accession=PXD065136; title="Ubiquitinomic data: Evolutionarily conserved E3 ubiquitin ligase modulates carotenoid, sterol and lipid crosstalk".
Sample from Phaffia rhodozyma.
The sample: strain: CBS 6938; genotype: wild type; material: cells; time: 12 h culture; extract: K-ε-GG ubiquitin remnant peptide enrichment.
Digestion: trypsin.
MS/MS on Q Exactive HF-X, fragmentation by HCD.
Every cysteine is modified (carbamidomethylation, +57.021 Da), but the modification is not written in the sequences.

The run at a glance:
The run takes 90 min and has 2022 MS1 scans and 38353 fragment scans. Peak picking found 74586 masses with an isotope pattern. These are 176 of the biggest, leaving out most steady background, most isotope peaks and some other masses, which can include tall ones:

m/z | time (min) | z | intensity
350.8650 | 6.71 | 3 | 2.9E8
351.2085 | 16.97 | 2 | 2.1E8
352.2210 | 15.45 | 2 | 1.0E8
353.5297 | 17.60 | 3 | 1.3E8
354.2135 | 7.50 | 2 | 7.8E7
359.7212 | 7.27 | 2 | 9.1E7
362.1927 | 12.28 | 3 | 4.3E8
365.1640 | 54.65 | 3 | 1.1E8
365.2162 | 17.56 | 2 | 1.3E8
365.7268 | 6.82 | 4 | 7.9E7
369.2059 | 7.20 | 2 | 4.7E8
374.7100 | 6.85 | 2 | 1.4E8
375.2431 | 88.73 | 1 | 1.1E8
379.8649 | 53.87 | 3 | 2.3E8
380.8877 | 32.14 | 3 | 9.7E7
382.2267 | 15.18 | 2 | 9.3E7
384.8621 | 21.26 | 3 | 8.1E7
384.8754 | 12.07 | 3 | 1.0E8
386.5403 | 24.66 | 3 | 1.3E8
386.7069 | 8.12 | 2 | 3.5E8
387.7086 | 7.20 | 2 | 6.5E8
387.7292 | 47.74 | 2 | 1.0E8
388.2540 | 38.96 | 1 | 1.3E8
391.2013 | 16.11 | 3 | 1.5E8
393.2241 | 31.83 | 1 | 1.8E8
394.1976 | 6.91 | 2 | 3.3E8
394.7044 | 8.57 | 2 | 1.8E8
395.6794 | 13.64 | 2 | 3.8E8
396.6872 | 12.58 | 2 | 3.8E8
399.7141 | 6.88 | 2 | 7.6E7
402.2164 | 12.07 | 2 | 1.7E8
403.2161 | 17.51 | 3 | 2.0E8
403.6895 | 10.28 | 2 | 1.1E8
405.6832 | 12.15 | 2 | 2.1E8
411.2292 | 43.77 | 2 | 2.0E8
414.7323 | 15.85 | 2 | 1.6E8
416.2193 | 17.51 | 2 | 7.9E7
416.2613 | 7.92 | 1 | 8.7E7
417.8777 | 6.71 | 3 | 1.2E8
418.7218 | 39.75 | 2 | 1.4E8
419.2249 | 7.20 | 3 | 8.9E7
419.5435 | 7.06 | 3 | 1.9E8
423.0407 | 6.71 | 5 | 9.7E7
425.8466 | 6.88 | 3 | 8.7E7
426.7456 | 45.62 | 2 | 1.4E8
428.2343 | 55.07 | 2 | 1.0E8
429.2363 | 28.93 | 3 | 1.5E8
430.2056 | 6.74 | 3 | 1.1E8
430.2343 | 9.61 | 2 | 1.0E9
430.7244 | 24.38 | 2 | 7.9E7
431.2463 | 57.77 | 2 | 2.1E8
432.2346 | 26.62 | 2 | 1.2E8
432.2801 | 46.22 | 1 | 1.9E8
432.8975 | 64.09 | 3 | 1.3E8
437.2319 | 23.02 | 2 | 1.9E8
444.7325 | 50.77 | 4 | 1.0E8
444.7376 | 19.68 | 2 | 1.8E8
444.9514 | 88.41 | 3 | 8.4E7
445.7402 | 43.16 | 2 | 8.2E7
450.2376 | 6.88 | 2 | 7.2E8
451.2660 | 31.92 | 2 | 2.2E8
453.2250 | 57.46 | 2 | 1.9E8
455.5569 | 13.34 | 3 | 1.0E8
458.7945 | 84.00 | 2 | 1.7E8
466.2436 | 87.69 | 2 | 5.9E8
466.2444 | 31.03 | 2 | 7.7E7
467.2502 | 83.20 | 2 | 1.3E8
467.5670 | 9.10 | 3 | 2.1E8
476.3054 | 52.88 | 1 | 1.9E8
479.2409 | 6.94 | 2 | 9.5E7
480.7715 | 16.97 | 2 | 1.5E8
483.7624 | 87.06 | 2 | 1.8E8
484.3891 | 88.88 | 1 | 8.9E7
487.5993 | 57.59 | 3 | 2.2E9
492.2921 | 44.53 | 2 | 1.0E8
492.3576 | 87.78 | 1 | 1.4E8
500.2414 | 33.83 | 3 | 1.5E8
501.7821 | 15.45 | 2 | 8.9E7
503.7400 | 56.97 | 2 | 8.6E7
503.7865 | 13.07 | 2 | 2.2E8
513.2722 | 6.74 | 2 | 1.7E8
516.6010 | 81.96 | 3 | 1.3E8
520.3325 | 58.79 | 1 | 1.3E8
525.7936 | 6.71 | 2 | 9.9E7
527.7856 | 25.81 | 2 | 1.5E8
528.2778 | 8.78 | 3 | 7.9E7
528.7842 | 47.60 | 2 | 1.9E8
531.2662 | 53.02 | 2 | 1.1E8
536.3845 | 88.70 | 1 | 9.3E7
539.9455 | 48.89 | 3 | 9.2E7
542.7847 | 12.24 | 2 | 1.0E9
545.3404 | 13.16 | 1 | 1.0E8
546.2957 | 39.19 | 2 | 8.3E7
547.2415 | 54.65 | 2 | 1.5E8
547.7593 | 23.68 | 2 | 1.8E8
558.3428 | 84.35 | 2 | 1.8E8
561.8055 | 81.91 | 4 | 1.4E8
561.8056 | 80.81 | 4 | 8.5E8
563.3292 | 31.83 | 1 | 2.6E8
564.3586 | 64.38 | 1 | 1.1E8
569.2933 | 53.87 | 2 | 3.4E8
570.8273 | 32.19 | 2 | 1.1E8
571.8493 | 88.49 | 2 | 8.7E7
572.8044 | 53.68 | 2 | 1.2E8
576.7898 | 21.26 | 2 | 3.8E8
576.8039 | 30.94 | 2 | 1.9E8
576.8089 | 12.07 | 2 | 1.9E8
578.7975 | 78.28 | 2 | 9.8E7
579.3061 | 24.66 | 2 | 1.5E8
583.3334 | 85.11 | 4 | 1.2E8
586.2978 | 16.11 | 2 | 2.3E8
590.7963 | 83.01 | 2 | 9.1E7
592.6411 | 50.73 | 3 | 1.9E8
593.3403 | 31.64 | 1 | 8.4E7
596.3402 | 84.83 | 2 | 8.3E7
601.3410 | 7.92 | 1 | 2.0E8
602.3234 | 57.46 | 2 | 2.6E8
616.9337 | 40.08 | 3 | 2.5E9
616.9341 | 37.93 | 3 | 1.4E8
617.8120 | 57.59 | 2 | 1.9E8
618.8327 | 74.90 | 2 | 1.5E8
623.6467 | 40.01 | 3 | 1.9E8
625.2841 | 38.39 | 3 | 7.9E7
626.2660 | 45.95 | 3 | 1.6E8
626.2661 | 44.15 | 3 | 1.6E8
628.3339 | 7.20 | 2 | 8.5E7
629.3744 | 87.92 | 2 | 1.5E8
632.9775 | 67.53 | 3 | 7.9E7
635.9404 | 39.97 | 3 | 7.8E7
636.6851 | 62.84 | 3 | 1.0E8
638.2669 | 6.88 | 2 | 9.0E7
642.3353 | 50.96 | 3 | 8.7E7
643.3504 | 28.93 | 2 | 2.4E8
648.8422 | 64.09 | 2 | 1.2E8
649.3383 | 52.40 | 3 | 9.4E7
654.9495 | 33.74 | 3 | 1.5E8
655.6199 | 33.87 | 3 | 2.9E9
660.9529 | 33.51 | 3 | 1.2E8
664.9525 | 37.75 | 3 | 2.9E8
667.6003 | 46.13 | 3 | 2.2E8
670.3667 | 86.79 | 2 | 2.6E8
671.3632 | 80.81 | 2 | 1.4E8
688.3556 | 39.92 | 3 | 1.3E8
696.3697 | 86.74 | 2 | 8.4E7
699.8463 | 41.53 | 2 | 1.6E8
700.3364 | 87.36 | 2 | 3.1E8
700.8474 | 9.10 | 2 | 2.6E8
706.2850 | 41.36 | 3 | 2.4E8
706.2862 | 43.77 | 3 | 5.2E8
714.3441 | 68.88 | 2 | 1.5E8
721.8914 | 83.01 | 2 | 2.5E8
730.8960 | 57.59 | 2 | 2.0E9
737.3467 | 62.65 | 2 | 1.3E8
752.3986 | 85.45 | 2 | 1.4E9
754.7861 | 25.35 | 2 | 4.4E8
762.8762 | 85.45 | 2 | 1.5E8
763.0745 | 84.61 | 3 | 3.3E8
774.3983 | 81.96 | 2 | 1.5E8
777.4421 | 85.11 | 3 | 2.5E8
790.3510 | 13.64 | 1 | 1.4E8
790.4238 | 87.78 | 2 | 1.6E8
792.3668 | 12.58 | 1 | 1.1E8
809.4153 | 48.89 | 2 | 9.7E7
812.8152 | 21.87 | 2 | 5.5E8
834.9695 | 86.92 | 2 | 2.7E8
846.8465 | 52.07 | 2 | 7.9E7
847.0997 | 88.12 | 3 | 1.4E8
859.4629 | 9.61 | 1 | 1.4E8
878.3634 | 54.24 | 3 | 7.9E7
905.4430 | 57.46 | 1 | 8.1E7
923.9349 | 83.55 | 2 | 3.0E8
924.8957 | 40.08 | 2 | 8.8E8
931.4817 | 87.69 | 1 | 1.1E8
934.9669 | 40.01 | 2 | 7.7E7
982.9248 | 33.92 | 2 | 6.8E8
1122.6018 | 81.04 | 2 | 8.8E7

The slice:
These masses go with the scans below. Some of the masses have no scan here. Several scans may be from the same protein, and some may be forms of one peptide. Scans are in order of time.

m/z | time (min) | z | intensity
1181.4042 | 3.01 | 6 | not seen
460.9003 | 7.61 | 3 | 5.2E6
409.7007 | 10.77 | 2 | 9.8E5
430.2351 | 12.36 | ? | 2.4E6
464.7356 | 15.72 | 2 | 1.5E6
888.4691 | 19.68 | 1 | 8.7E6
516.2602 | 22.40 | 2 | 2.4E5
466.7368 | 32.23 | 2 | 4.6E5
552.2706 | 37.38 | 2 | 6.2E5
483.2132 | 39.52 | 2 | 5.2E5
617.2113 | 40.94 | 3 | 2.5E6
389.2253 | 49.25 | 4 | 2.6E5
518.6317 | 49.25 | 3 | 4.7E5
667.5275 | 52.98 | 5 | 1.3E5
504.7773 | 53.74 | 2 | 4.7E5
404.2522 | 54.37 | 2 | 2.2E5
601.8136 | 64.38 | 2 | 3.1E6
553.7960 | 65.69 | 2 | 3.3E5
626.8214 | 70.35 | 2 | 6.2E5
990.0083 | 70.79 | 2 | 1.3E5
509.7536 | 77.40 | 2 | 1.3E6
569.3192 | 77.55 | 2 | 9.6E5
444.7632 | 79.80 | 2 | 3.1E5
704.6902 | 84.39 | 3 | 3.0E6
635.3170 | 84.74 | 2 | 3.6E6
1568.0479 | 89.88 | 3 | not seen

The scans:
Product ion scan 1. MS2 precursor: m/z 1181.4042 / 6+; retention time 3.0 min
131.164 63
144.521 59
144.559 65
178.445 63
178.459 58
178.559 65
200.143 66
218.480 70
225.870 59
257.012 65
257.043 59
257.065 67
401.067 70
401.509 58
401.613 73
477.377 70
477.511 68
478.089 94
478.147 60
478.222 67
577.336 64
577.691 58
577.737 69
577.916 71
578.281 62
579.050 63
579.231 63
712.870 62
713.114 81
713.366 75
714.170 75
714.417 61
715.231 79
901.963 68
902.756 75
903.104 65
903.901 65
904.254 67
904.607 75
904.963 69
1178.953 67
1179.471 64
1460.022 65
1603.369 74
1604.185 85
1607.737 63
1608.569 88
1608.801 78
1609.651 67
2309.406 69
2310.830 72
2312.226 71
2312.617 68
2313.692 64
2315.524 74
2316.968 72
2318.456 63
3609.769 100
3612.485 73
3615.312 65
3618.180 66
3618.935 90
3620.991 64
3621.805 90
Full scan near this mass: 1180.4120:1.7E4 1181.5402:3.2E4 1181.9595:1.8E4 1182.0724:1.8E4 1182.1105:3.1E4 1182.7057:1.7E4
Peptide call: none found

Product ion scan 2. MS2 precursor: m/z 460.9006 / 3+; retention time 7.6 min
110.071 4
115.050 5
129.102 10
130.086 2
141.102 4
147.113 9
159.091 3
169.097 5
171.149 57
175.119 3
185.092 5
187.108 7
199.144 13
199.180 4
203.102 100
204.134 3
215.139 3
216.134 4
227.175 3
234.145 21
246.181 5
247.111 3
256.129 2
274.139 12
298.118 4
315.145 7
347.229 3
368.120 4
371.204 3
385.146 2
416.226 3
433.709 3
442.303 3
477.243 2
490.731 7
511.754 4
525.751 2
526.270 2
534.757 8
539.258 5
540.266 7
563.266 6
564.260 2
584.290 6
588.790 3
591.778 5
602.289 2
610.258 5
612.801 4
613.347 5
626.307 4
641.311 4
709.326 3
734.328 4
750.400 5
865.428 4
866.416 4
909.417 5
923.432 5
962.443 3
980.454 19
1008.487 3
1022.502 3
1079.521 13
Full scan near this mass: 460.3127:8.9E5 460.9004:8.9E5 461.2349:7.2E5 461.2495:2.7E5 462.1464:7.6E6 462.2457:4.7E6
Peptide call: no peptide assigned

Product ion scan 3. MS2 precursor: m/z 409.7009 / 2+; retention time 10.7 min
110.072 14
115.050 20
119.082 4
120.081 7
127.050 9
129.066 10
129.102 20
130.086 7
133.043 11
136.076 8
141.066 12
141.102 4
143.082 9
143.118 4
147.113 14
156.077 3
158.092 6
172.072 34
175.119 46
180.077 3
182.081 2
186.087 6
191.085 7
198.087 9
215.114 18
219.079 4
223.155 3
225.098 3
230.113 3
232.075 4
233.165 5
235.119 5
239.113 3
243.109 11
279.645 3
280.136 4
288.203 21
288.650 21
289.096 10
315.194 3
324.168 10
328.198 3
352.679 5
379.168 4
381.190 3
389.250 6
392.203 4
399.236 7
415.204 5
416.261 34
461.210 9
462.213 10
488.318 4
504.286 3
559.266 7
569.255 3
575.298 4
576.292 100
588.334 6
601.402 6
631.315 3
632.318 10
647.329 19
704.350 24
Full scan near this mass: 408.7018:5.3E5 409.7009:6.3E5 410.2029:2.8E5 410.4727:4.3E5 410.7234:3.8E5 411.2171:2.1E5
Peptide call: GGGACQLR
Probability correct: 0.99
Runners-up: none found
Source protein: Ribose-5-phosphate isomerase (A0A0F7SIG7, Phaffia rhodozyma)
Ion assignments: y1 = 175.119; y2 = 288.203; y3 = 416.261; y4 = 576.292; y4²⁺ = 288.650; y5 = 647.329; y5²⁺ = 324.168; y6 = 704.350; y6²⁺ = 352.679; y7²⁺ = 381.190; b2 = 115.050; b3 = 172.072; b4 = 243.109; y1-NH3 = 158.092; y3-NH3 = 399.236; y4-NH3 = 559.266; y4-NH3²⁺ = 280.136; b4-H2O = 225.098; a4 = 215.114; internal GA = 129.066; internal GGA = 186.087; internal AC = 232.075; internal CQ = 289.096; imm C(cam) = 133.043

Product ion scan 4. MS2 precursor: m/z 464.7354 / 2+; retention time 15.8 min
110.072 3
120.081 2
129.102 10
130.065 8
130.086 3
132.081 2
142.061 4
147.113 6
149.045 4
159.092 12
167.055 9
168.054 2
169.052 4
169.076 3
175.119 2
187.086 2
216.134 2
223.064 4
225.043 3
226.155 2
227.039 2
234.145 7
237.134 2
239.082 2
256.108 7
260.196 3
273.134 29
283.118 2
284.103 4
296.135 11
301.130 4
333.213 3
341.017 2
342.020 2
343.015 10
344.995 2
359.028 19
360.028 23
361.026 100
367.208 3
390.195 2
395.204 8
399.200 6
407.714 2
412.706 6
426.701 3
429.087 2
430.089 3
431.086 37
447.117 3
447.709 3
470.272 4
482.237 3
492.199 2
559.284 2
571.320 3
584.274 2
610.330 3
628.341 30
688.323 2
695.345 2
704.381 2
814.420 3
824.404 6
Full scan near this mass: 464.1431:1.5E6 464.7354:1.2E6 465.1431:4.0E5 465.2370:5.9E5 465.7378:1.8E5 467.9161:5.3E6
Peptide call: NWGTHVSK
Probability correct: 0.99
Runners-up: none found
Source protein: Translation initiation factor 5 (EIF-5) (A0A0F7SYM7, Phaffia rhodozyma)
Ion assignments: y1 = 147.113; y2 = 234.145; y3 = 333.213; y4 = 470.272; y5 = 571.320; y6 = 628.341; y7 = 814.420; y7²⁺ = 407.714; b2 = 301.130; y1-H2O = 129.102; y1-NH3 = 130.086; y2-H2O = 216.134; y6-H2O = 610.330; y7-NH3²⁺ = 399.200; b2-H2O = 283.118; b2-NH3 = 284.103; a2 = 273.134; internal GTH = 296.135; internal GTHV = 395.204; imm H = 110.072; imm W = 159.092

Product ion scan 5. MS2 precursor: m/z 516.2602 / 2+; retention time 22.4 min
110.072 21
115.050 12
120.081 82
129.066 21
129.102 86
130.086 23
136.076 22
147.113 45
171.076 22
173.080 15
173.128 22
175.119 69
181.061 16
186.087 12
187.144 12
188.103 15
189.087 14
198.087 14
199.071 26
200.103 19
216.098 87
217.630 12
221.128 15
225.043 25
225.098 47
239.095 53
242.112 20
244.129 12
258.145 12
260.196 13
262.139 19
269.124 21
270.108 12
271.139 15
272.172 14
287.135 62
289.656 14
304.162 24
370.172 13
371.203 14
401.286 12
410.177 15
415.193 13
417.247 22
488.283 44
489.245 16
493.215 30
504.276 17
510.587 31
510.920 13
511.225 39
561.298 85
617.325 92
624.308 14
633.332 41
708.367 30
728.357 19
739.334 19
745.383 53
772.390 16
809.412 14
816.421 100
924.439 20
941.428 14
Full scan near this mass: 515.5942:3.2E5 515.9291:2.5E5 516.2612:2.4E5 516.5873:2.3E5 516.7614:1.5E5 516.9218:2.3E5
Peptide call: TNAQEALER
Probability correct: 0.99
Runners-up: none found
Source protein: Structural maintenance of chromosomes protein (A0A0F7SGA4, Phaffia rhodozyma)
Ion assignments: y1 = 175.119; y2 = 304.162; y3 = 417.247; y4 = 488.283; y5 = 617.325; y6 = 745.383; y7 = 816.421; b2 = 216.098; b3 = 287.135; b4 = 415.193; b7 = 728.357; b2-H2O = 198.087; b2-NH3 = 199.071; b3-H2O = 269.124; b3-NH3 = 270.108; a2 = 188.103

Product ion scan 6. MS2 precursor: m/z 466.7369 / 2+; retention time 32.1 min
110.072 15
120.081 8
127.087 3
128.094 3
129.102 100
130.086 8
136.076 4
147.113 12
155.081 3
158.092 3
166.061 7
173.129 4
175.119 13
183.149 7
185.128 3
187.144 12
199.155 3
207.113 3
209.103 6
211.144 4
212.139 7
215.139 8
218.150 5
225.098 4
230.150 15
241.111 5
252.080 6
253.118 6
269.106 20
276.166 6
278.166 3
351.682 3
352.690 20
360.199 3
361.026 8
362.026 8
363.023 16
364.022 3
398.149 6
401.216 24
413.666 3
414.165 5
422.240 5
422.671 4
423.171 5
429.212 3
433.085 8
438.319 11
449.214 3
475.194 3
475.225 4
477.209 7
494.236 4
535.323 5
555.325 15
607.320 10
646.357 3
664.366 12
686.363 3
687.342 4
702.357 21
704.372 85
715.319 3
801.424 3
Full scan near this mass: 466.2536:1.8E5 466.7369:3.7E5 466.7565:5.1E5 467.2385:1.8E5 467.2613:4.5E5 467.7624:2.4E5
Peptide call: MHEIGFAK
Probability correct: 0.99
Runners-up: none found
Source protein: Splicing factor U2AF, large subunit (RRM superfamily) (A0A0F7SQM8, Phaffia rhodozyma)
Ion assignments: y1 = 147.113; y2 = 218.150; y4 = 422.240; y5 = 535.323; y6 = 664.366; y7 = 801.424; y7²⁺ = 401.216; b2 = 269.106; b3 = 398.149; b6 = 715.319; y1-H2O = 129.102; y1-NH3 = 130.086; y6-H2O = 646.357; a2 = 241.111; imm H = 110.072; imm F = 120.081

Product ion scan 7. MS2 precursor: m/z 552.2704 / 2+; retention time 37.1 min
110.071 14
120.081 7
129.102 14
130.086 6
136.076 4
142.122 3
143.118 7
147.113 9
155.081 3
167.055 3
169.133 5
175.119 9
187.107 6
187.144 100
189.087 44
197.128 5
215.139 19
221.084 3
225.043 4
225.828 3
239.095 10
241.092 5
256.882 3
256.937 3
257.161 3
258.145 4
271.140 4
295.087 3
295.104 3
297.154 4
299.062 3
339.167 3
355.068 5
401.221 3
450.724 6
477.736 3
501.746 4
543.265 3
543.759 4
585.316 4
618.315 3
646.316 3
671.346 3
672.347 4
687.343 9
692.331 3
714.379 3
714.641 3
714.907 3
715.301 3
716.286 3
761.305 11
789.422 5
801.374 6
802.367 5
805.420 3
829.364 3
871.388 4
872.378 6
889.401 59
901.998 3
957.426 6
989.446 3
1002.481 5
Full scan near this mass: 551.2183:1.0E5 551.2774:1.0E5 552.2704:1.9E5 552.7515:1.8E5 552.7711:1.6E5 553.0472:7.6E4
Peptide call: TLQDQLDDR
Probability correct: 0.35
Runners-up: none found
Source protein: Structural maintenance of chromosomes protein (A0A0F7SGA4, Phaffia rhodozyma), if the peptide is right
Ion assignments: y1 = 175.119; y5 = 646.316; y7 = 889.401; y8 = 1002.481; y8²⁺ = 501.746; b2 = 215.139; y7-H2O = 871.388; y7-NH3 = 872.378; b2-H2O = 197.128; a2 = 187.144; precursor-H2O²⁺ = 543.265; precursor-NH3²⁺ = 543.759

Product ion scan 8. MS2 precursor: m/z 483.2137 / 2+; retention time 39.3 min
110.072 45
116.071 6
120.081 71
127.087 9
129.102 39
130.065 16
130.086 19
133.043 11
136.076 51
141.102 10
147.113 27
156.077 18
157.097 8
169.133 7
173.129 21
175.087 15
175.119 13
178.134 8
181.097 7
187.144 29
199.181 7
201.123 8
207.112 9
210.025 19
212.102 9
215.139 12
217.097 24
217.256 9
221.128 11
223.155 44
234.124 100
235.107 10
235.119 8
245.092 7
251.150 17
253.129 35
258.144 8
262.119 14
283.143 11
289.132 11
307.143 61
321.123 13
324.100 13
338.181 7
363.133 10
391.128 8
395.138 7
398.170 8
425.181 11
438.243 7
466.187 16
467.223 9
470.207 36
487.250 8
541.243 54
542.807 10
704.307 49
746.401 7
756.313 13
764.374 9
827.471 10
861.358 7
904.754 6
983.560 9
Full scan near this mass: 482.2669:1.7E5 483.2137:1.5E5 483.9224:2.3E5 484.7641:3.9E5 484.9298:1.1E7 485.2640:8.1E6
Peptide call: NFYAYCK
Probability correct: 0.99
Runners-up: none found
Source protein: -diketo-5-methylthio-1-phosphopentane phosphatase (A0A0F7SY36, Phaffia rhodozyma)
Ion assignments: y1 = 147.113; y2 = 307.143; y3 = 470.207; y4 = 541.243; y5 = 704.307; b2 = 262.119; b3 = 425.181; y1-H2O = 129.102; y1-NH3 = 130.086; y2-H2O = 289.132; b2-NH3 = 245.092; a2 = 234.124; internal YA-CO = 207.112; internal YA = 235.107; internal YC = 324.100; internal AYC = 395.138; internal YAY = 398.170; imm F = 120.081; imm C(cam) = 133.043; imm Y = 136.076

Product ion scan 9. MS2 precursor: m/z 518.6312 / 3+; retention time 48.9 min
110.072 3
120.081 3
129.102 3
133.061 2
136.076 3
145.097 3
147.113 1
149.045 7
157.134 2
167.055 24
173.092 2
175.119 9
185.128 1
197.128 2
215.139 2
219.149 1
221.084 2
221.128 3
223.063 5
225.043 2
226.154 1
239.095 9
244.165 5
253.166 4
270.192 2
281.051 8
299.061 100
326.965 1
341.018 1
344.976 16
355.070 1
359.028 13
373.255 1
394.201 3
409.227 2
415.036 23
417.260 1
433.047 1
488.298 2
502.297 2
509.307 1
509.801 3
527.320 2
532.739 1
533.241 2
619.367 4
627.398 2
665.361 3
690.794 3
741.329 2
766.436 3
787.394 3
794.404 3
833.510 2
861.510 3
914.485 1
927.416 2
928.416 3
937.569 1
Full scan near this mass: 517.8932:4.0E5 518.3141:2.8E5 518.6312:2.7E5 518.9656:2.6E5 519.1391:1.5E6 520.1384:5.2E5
Peptide call: LAGTHHPSLIPSVPK
Probability correct: 0.90
Runners-up: none found
Source protein: Translation initiation factor 5 (EIF-5) (A0A0F7SYM7, Phaffia rhodozyma)
Ion assignments: y1 = 147.113; y2 = 244.165; y5 = 527.320; y9 = 937.569; b2 = 185.128; b9 = 914.485; y1-H2O = 129.102; y2-H2O = 226.154; y5-H2O = 509.307; a2 = 157.134; imm H = 110.072
Looks chimeric with: LRFPLPHR/2 at m/z 518.31, with y1 = 175.119; b2 = 270.192; b3 = 417.260; y5 = 619.367; b5 = 627.398; y6 = 766.436; b7 = 861.510

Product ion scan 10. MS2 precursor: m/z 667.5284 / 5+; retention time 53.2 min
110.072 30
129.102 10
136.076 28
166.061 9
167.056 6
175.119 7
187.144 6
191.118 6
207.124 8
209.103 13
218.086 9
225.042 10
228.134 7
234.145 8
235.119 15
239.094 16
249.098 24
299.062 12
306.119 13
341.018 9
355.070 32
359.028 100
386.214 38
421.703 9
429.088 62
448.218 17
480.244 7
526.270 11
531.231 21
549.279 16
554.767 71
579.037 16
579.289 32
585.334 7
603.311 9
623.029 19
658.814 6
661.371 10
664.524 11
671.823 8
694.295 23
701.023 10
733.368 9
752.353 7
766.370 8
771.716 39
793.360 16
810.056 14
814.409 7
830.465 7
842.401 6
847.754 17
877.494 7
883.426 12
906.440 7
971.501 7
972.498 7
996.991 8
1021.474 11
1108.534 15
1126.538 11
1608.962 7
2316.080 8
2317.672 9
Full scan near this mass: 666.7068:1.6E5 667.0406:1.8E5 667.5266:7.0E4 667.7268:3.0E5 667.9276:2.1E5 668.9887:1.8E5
Peptide call: [Gln->pyro-Glu]-QHGPQYVIDPDGTPRPLHPHPGGGPGHYPNR
Probability correct: 0.90
Runners-up: none found
Source protein: Splicing factor U2AF, large subunit (RRM superfamily) (A0A0F7SQM8, Phaffia rhodozyma)
Ion assignments: y1 = 175.119; y3 = 386.214; y4 = 549.279; y11 = 1108.534; y11²⁺ = 554.767; y13²⁺ = 671.823; y13³⁺ = 448.218; y20³⁺ = 701.023; y22³⁺ = 771.716; y23³⁺ = 810.056; y24³⁺ = 847.754; b2 = 249.098; b3 = 306.119; b5 = 531.231; b6 = 694.295; b7 = 793.360; b8 = 906.440; b9 = 1021.474; b26³⁺ = 883.426; internal HP-CO = 207.124; internal HP = 235.119; imm H = 110.072; imm Y = 136.076

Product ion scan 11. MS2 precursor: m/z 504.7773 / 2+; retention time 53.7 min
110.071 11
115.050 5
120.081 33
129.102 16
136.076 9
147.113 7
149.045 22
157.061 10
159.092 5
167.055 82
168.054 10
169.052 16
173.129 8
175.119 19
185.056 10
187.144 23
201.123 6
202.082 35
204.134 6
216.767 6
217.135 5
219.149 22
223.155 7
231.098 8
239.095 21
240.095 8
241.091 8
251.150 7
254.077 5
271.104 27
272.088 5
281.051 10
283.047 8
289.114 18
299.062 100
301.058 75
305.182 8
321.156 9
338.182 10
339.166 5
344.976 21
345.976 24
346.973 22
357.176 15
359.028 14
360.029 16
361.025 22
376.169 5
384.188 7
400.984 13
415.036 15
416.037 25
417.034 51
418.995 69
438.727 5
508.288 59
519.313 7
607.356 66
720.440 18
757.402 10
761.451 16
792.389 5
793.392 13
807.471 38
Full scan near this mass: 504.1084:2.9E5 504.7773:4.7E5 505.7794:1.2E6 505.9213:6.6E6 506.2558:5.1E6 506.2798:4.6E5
Peptide call: SNSLVGIYR
Probability correct: 0.99
Runners-up: none found
Source protein: Structural maintenance of chromosomes protein (A0A0F7SGA4, Phaffia rhodozyma)
Ion assignments: y1 = 175.119; y2 = 338.182; y4 = 508.288; y5 = 607.356; y6 = 720.440; y7 = 807.471; b2 = 202.082; b3 = 289.114; y2-NH3 = 321.156; b2-NH3 = 185.056; b3-H2O = 271.104; b3-NH3 = 272.088; b4-H2O = 384.188; imm Y = 136.076

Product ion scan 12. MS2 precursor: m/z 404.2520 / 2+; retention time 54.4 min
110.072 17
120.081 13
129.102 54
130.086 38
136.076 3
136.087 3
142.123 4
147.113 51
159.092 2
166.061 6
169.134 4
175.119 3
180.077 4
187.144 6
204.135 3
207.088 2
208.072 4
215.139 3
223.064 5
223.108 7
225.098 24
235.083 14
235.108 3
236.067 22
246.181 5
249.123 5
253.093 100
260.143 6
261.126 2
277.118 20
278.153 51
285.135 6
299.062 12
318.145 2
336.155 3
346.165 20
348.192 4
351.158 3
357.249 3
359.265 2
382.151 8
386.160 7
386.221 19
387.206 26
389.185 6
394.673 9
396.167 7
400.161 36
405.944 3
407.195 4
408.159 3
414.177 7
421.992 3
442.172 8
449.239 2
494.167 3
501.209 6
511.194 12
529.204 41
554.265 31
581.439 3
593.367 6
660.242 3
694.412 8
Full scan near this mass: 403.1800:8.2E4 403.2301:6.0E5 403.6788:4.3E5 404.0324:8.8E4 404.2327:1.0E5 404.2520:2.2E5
Peptide call: LTSFIVK
Probability correct: 0.99
Runners-up: none found
Source protein: Translation initiation factor 5 (EIF-5) (A0A0F7SYM7, Phaffia rhodozyma)
Ion assignments: y1 = 147.113; y2 = 246.181; y3 = 359.265; y5 = 593.367; y6 = 694.412; b2 = 215.139; b4 = 449.239; y1-H2O = 129.102; y1-NH3 = 130.086; a2 = 187.144; imm F = 120.081

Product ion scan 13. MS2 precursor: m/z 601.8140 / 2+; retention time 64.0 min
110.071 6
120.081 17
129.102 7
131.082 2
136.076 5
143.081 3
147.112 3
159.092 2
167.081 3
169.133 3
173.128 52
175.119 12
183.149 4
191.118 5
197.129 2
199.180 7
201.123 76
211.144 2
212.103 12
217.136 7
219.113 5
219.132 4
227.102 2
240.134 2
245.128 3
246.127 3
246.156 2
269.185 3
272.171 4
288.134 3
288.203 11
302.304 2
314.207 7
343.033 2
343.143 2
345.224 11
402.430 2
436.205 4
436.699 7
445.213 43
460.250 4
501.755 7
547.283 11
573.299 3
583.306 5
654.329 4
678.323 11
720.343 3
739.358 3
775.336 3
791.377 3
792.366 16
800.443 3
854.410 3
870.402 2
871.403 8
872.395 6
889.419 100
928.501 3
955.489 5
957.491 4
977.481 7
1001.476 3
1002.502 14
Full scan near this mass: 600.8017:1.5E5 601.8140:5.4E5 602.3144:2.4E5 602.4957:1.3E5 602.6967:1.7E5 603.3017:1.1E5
Peptide call: TVIPNMSDVAR
Probability correct: 0.99
Runners-up: none found
Source protein: Translation initiation factor 5 (EIF-5) (A0A0F7SYM7, Phaffia rhodozyma)
Ion assignments: y1 = 175.119; y2 = 246.156; y3 = 345.224; y4 = 460.250; y5 = 547.283; y6 = 678.323; y7 = 792.366; y8 = 889.419; y8²⁺ = 445.213; y9 = 1002.502; y9²⁺ = 501.755; b2 = 201.123; b3 = 314.207; y7-NH3 = 775.336; y8-H2O = 871.403; y8-NH3 = 872.395; y8-H2O²⁺ = 436.205; y8-NH3²⁺ = 436.699; a2 = 173.128; internal IP-CO = 183.149; internal IP = 211.144; internal PN = 212.103; internal PNM = 343.143

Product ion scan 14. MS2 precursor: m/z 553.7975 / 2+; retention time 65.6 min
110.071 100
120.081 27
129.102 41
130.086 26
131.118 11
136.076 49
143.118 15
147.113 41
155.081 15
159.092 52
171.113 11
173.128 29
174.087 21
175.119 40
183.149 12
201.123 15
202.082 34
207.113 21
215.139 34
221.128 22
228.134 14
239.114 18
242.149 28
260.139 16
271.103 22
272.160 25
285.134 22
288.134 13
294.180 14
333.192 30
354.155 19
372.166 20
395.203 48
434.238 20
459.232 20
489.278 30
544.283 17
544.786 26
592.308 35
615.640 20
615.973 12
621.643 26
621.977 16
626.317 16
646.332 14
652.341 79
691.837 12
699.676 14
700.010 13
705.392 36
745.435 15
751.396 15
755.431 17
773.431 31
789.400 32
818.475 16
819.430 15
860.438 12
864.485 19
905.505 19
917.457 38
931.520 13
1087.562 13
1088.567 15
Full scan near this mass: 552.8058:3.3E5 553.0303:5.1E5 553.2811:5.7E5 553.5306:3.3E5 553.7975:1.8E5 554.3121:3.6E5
Peptide call: NSSILGTTWK
Probability correct: 0.99
Runners-up: none found
Source protein: Ribose-5-phosphate isomerase (A0A0F7SIG7, Phaffia rhodozyma)
Ion assignments: y1 = 147.113; y2 = 333.192; y3 = 434.238; y5 = 592.308; y6 = 705.392; y7 = 818.475; y8 = 905.505; b2 = 202.082; y1-H2O = 129.102; y1-NH3 = 130.086; b3-H2O = 271.103; a2 = 174.087; precursor-H2O²⁺ = 544.786; internal LGT = 272.160; imm W = 159.092

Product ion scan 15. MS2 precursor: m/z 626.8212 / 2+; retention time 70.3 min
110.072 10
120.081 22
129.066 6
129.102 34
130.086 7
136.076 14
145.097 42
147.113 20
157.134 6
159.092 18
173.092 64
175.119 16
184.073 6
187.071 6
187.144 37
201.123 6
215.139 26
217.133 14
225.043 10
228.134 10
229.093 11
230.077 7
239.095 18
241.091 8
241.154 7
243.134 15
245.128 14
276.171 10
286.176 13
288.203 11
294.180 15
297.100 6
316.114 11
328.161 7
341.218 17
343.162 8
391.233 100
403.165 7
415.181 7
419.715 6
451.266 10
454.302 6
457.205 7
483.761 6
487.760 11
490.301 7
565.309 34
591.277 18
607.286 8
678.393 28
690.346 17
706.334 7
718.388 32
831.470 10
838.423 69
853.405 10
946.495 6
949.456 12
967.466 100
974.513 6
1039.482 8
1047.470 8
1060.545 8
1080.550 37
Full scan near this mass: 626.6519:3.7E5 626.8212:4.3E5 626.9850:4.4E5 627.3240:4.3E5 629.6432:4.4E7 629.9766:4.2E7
Peptide call: TAIECINYLR
Probability correct: 0.99
Runners-up: none found
Source protein: Structural maintenance of chromosomes protein (A0A0F7SGA4, Phaffia rhodozyma)
Ion assignments: y1 = 175.119; y2 = 288.203; y3 = 451.266; y4 = 565.309; y5 = 678.393; y6 = 838.423; y6²⁺ = 419.715; y7 = 967.466; y8 = 1080.550; b2 = 173.092; b3 = 286.176; y7-H2O = 949.456; a2 = 145.097; internal IE-CO = 215.139; internal IN = 228.134; internal IE = 243.134; internal IEC = 403.165; imm Y = 136.076
Looks chimeric with: FKDAEVQNDINNVPFK/3 at m/z 626.65, with y1 = 147.113; b2 = 276.171; y2 = 294.180; y3 = 391.233; y4 = 490.301; b5 = 591.277; b6 = 690.346; y6 = 718.388; y7 = 831.470; y8 = 946.495; b9 = 1047.470; y9 = 1060.545

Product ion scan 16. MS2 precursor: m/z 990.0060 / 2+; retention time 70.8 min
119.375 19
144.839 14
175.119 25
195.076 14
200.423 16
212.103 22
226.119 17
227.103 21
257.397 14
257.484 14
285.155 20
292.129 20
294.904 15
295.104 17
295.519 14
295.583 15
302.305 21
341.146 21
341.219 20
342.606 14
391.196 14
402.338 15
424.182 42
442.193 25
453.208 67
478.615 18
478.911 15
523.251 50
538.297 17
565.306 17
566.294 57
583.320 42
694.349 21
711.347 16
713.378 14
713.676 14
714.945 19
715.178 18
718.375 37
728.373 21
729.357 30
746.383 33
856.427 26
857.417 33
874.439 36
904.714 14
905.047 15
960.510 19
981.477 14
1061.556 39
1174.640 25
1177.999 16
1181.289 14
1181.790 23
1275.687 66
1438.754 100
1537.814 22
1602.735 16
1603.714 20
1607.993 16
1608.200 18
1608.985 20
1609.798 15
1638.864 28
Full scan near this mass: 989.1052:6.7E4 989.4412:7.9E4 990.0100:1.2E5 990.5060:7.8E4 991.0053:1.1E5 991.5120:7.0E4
Peptide call: NPETVYTITK[GG]SEDVIR
Probability correct: 0.99
Runners-up: none found
Source protein: Translation initiation factor 5 (EIF-5) (A0A0F7SYM7, Phaffia rhodozyma)
Ion assignments: y1 = 175.119; y6 = 718.375; y7 = 960.510; y8 = 1061.556; y9 = 1174.640; y10 = 1275.687; y11 = 1438.754; y12 = 1537.814; y13 = 1638.864; b2 = 212.103; b3 = 341.146; b4 = 442.193; b2-NH3 = 195.076; b4-H2O = 424.182; b5-H2O = 523.251

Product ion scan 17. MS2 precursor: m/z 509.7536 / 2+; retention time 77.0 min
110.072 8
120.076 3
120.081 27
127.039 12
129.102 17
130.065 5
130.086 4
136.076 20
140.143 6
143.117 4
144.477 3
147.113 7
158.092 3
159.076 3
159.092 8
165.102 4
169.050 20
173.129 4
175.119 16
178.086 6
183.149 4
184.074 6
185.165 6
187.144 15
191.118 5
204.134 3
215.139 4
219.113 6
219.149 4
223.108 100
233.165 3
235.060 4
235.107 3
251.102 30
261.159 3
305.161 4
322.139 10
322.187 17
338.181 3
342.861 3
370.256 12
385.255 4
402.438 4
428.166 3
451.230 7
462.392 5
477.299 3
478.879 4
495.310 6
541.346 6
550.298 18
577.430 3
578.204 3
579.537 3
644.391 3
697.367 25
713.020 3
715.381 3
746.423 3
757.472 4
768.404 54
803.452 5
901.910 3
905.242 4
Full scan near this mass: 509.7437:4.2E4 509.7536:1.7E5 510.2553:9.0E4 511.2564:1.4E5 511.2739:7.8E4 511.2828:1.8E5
Peptide call: SYAFVEFR
Probability correct: 0.99
Runners-up: none found
Source protein: Splicing factor U2AF, large subunit (RRM superfamily) (A0A0F7SQM8, Phaffia rhodozyma)
Ion assignments: y1 = 175.119; y2 = 322.187; y3 = 451.230; y4 = 550.298; y5 = 697.367; y6 = 768.404; b2 = 251.102; b3 = 322.139; y1-NH3 = 158.092; y2-NH3 = 305.161; a2 = 223.108; internal AF-CO = 191.118; internal AF = 219.113; internal YA = 235.107; imm F = 120.081; imm Y = 136.076

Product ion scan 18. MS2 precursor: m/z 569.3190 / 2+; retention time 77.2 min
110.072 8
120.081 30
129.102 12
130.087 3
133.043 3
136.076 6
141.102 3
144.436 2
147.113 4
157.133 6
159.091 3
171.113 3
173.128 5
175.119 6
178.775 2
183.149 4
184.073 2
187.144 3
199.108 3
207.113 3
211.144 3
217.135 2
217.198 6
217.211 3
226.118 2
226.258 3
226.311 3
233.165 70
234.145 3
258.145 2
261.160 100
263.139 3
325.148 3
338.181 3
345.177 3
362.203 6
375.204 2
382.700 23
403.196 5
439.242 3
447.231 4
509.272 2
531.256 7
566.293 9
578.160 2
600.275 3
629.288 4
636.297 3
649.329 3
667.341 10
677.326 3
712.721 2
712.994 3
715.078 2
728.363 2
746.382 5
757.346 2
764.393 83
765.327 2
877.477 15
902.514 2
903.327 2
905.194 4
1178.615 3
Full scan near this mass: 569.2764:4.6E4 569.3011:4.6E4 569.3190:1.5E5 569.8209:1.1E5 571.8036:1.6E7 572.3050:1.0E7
Peptide call: IFIPTGFQSK
Probability correct: 0.99
Runners-up: none found
Source protein: Ribose-5-phosphate isomerase (A0A0F7SIG7, Phaffia rhodozyma)
Ion assignments: y1 = 147.113; y2 = 234.145; y3 = 362.203; y4 = 509.272; y5 = 566.293; y6 = 667.341; y7 = 764.393; y7²⁺ = 382.700; y8 = 877.477; y8²⁺ = 439.242; b2 = 261.160; y1-H2O = 129.102; y1-NH3 = 130.087; y3-NH3 = 345.177; y6-H2O = 649.329; y7-H2O = 746.382; a2 = 233.165; internal PT-CO = 171.113; internal IP-CO = 183.149; internal PT = 199.108; internal IP = 211.144; internal PTGF = 403.196; internal PTGFQ = 531.256; imm F = 120.081

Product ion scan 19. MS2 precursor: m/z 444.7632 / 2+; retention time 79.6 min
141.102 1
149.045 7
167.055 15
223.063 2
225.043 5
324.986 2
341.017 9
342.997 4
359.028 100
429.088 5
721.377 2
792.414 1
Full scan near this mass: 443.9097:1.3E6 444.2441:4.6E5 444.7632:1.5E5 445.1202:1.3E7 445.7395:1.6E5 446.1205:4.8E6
Peptide call: LWILESK
Probability correct: 0.60
Runners-up: none found
Source protein: Translation initiation factor 5 (EIF-5) (A0A0F7SYM7, Phaffia rhodozyma), if the peptide is right
Ion assignments: no ion series assigned

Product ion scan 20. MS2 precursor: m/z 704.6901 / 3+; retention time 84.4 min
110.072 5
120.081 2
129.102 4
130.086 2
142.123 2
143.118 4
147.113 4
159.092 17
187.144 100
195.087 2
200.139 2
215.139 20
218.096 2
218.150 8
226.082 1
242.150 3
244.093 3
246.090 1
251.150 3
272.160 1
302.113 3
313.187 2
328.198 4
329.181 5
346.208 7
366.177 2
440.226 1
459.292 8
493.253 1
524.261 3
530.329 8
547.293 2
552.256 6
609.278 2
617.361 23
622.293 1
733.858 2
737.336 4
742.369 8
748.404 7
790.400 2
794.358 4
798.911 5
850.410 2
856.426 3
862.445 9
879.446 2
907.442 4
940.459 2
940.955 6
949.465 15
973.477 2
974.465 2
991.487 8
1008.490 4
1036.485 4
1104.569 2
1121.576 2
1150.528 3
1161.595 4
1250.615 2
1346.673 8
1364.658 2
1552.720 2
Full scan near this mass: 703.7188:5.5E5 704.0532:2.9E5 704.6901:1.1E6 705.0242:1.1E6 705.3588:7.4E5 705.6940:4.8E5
Peptide call: TLWDIHGQGLENMSALQAK
Probability correct: 0.99
Runners-up: none found
Source protein: Splicing factor U2AF, large subunit (RRM superfamily) (A0A0F7SQM8, Phaffia rhodozyma)
Ion assignments: y1 = 147.113; y2 = 218.150; y3 = 346.208; y4 = 459.292; y5 = 530.329; y6 = 617.361; y7 = 748.404; y8 = 862.445; y9 = 991.487; y10 = 1104.569; y11 = 1161.595; y13 = 1346.673; y14²⁺ = 742.369; y15²⁺ = 798.911; y16²⁺ = 856.426; y17²⁺ = 949.465; b2 = 215.139; b9 = 1008.490; b10 = 1121.576; b11 = 1250.615; b12 = 1364.658; y1-H2O = 129.102; y1-NH3 = 130.086; y2-H2O = 200.139; y3-H2O = 328.198; y3-NH3 = 329.181; y9-H2O = 973.477; y9-NH3 = 974.465; y14-NH3²⁺ = 733.858; y15-NH3²⁺ = 790.400; y17-H2O²⁺ = 940.459; y17-NH3²⁺ = 940.955; a2 = 187.144; internal HG = 195.087; internal NM-CO = 218.096; internal EN-H2O = 226.082; internal LQ = 242.150; internal EN = 244.093; internal NM = 246.090; internal IH = 251.150; internal SAL = 272.160; internal WD = 302.113; internal ALQ = 313.187; internal DIH = 366.177; internal WDIH = 552.256; imm H = 110.072; imm W = 159.092

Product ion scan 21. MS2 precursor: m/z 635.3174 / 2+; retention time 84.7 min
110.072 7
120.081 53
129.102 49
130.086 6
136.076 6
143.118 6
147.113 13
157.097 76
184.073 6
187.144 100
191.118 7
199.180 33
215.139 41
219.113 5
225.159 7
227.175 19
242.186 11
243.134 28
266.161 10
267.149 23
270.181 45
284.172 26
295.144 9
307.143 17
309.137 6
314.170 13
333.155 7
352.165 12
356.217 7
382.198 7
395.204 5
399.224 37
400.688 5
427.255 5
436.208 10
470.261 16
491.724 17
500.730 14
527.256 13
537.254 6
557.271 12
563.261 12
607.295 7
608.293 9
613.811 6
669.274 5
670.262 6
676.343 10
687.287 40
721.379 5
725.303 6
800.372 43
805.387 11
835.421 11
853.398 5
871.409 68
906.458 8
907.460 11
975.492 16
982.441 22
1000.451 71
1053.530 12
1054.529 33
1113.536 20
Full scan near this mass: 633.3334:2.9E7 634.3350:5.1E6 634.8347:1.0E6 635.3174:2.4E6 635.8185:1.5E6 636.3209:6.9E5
Peptide call: FFGIELGAQCK
Probability correct: 0.99
Runners-up: none found
Source protein: Translation initiation factor 5 (EIF-5) (A0A0F7SYM7, Phaffia rhodozyma)
Ion assignments: y1 = 147.113; y2 = 307.143; y5 = 563.261; y6 = 676.343; y7 = 805.387; y9 = 975.492; b2 = 295.144; b3 = 352.165; y1-H2O = 129.102; y1-NH3 = 130.086; a2 = 267.149; imm F = 120.081

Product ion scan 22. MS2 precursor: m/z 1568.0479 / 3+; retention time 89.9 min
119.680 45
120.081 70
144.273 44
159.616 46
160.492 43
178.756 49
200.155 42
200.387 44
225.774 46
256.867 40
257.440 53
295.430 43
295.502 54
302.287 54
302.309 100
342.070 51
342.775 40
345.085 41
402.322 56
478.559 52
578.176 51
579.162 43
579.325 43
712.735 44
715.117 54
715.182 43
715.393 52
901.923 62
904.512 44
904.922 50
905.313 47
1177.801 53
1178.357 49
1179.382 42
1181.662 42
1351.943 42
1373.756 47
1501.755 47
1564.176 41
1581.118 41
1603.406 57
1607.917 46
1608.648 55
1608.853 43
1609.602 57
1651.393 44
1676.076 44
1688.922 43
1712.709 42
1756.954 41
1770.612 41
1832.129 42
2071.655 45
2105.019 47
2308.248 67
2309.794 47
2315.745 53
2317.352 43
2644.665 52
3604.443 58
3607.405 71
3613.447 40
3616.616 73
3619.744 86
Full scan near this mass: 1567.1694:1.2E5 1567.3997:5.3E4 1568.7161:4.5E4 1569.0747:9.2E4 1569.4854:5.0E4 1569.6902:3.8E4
Peptide call: unknown

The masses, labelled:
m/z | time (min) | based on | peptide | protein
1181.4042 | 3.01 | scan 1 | unassigned | -
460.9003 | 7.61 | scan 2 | unassigned | -
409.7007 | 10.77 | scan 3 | GGGACQLR | Ribose-5-phosphate isomerase (A0A0F7SIG7)
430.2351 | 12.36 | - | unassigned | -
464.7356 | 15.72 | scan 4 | NWGTHVSK | Translation initiation factor 5 (EIF-5) (A0A0F7SYM7)
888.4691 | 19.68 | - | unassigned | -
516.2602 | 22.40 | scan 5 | TNAQEALER | Structural maintenance of chromosomes protein (A0A0F7SGA4)
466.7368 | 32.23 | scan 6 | MHEIGFAK | Splicing factor U2AF, large subunit (RRM superfamily) (A0A0F7SQM8)
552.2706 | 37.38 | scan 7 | TLQDQLDDR (only a guess) | Structural maintenance of chromosomes protein (A0A0F7SGA4), if the peptide is right
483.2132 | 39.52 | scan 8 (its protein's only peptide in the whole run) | NFYAYCK | -diketo-5-methylthio-1-phosphopentane phosphatase (A0A0F7SY36) (rests on one peptide)
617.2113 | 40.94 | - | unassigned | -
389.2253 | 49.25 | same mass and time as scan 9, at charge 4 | LAGTHHPSLIPSVPK | Translation initiation factor 5 (EIF-5) (A0A0F7SYM7)
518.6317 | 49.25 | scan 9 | LAGTHHPSLIPSVPK | Translation initiation factor 5 (EIF-5) (A0A0F7SYM7)
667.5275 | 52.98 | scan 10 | [Gln->pyro-Glu]-QHGPQYVIDPDGTPRPLHPHPGGGPGHYPNR | Splicing factor U2AF, large subunit (RRM superfamily) (A0A0F7SQM8)
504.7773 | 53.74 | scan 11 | SNSLVGIYR | Structural maintenance of chromosomes protein (A0A0F7SGA4)
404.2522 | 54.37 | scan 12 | LTSFIVK | Translation initiation factor 5 (EIF-5) (A0A0F7SYM7)
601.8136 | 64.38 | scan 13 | TVIPNMSDVAR | Translation initiation factor 5 (EIF-5) (A0A0F7SYM7)
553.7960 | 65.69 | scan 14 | NSSILGTTWK | Ribose-5-phosphate isomerase (A0A0F7SIG7)
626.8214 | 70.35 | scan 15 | TAIECINYLR | Structural maintenance of chromosomes protein (A0A0F7SGA4)
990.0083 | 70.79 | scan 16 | NPETVYTITK[GG]SEDVIR | Translation initiation factor 5 (EIF-5) (A0A0F7SYM7)
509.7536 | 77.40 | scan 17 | SYAFVEFR | Splicing factor U2AF, large subunit (RRM superfamily) (A0A0F7SQM8)
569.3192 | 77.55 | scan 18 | IFIPTGFQSK | Ribose-5-phosphate isomerase (A0A0F7SIG7)
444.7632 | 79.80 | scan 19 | LWILESK (uncertain) | Translation initiation factor 5 (EIF-5) (A0A0F7SYM7), if the peptide is right
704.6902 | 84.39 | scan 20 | TLWDIHGQGLENMSALQAK | Splicing factor U2AF, large subunit (RRM superfamily) (A0A0F7SQM8)
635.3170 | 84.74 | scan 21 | FFGIELGAQCK | Translation initiation factor 5 (EIF-5) (A0A0F7SYM7)
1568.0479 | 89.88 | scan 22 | unassigned | -

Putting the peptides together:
- Scans 3, 14 and 18: 3 peptides of Ribose-5-phosphate isomerase (A0A0F7SIG7, Phaffia rhodozyma). These scans cover residues 88-97, 135-142 and 162-171 of its 282 residues.
- Scans 4, 9, 12, 13, 16 and 21: 6 peptides of Translation initiation factor 5 (EIF-5) (A0A0F7SYM7, Phaffia rhodozyma). These scans cover residues 35-45, 57-67, 105-120, 137-143, 350-364 and 382-389 of its 422 residues. Scan 19 may belong here too.
- Scans 5, 11 and 15: 3 peptides of Structural maintenance of chromosomes protein (A0A0F7SGA4, Phaffia rhodozyma). These scans cover residues 489-497, 593-602 and 1239-1247 of its 1266 residues. Scan 7 may belong here too.
- Scans 6, 10, 17 and 20: 4 peptides of Splicing factor U2AF, large subunit (RRM superfamily) (A0A0F7SQM8, Phaffia rhodozyma). These scans cover residues 125-143, 156-186, 290-297 and 314-321 of its 645 residues.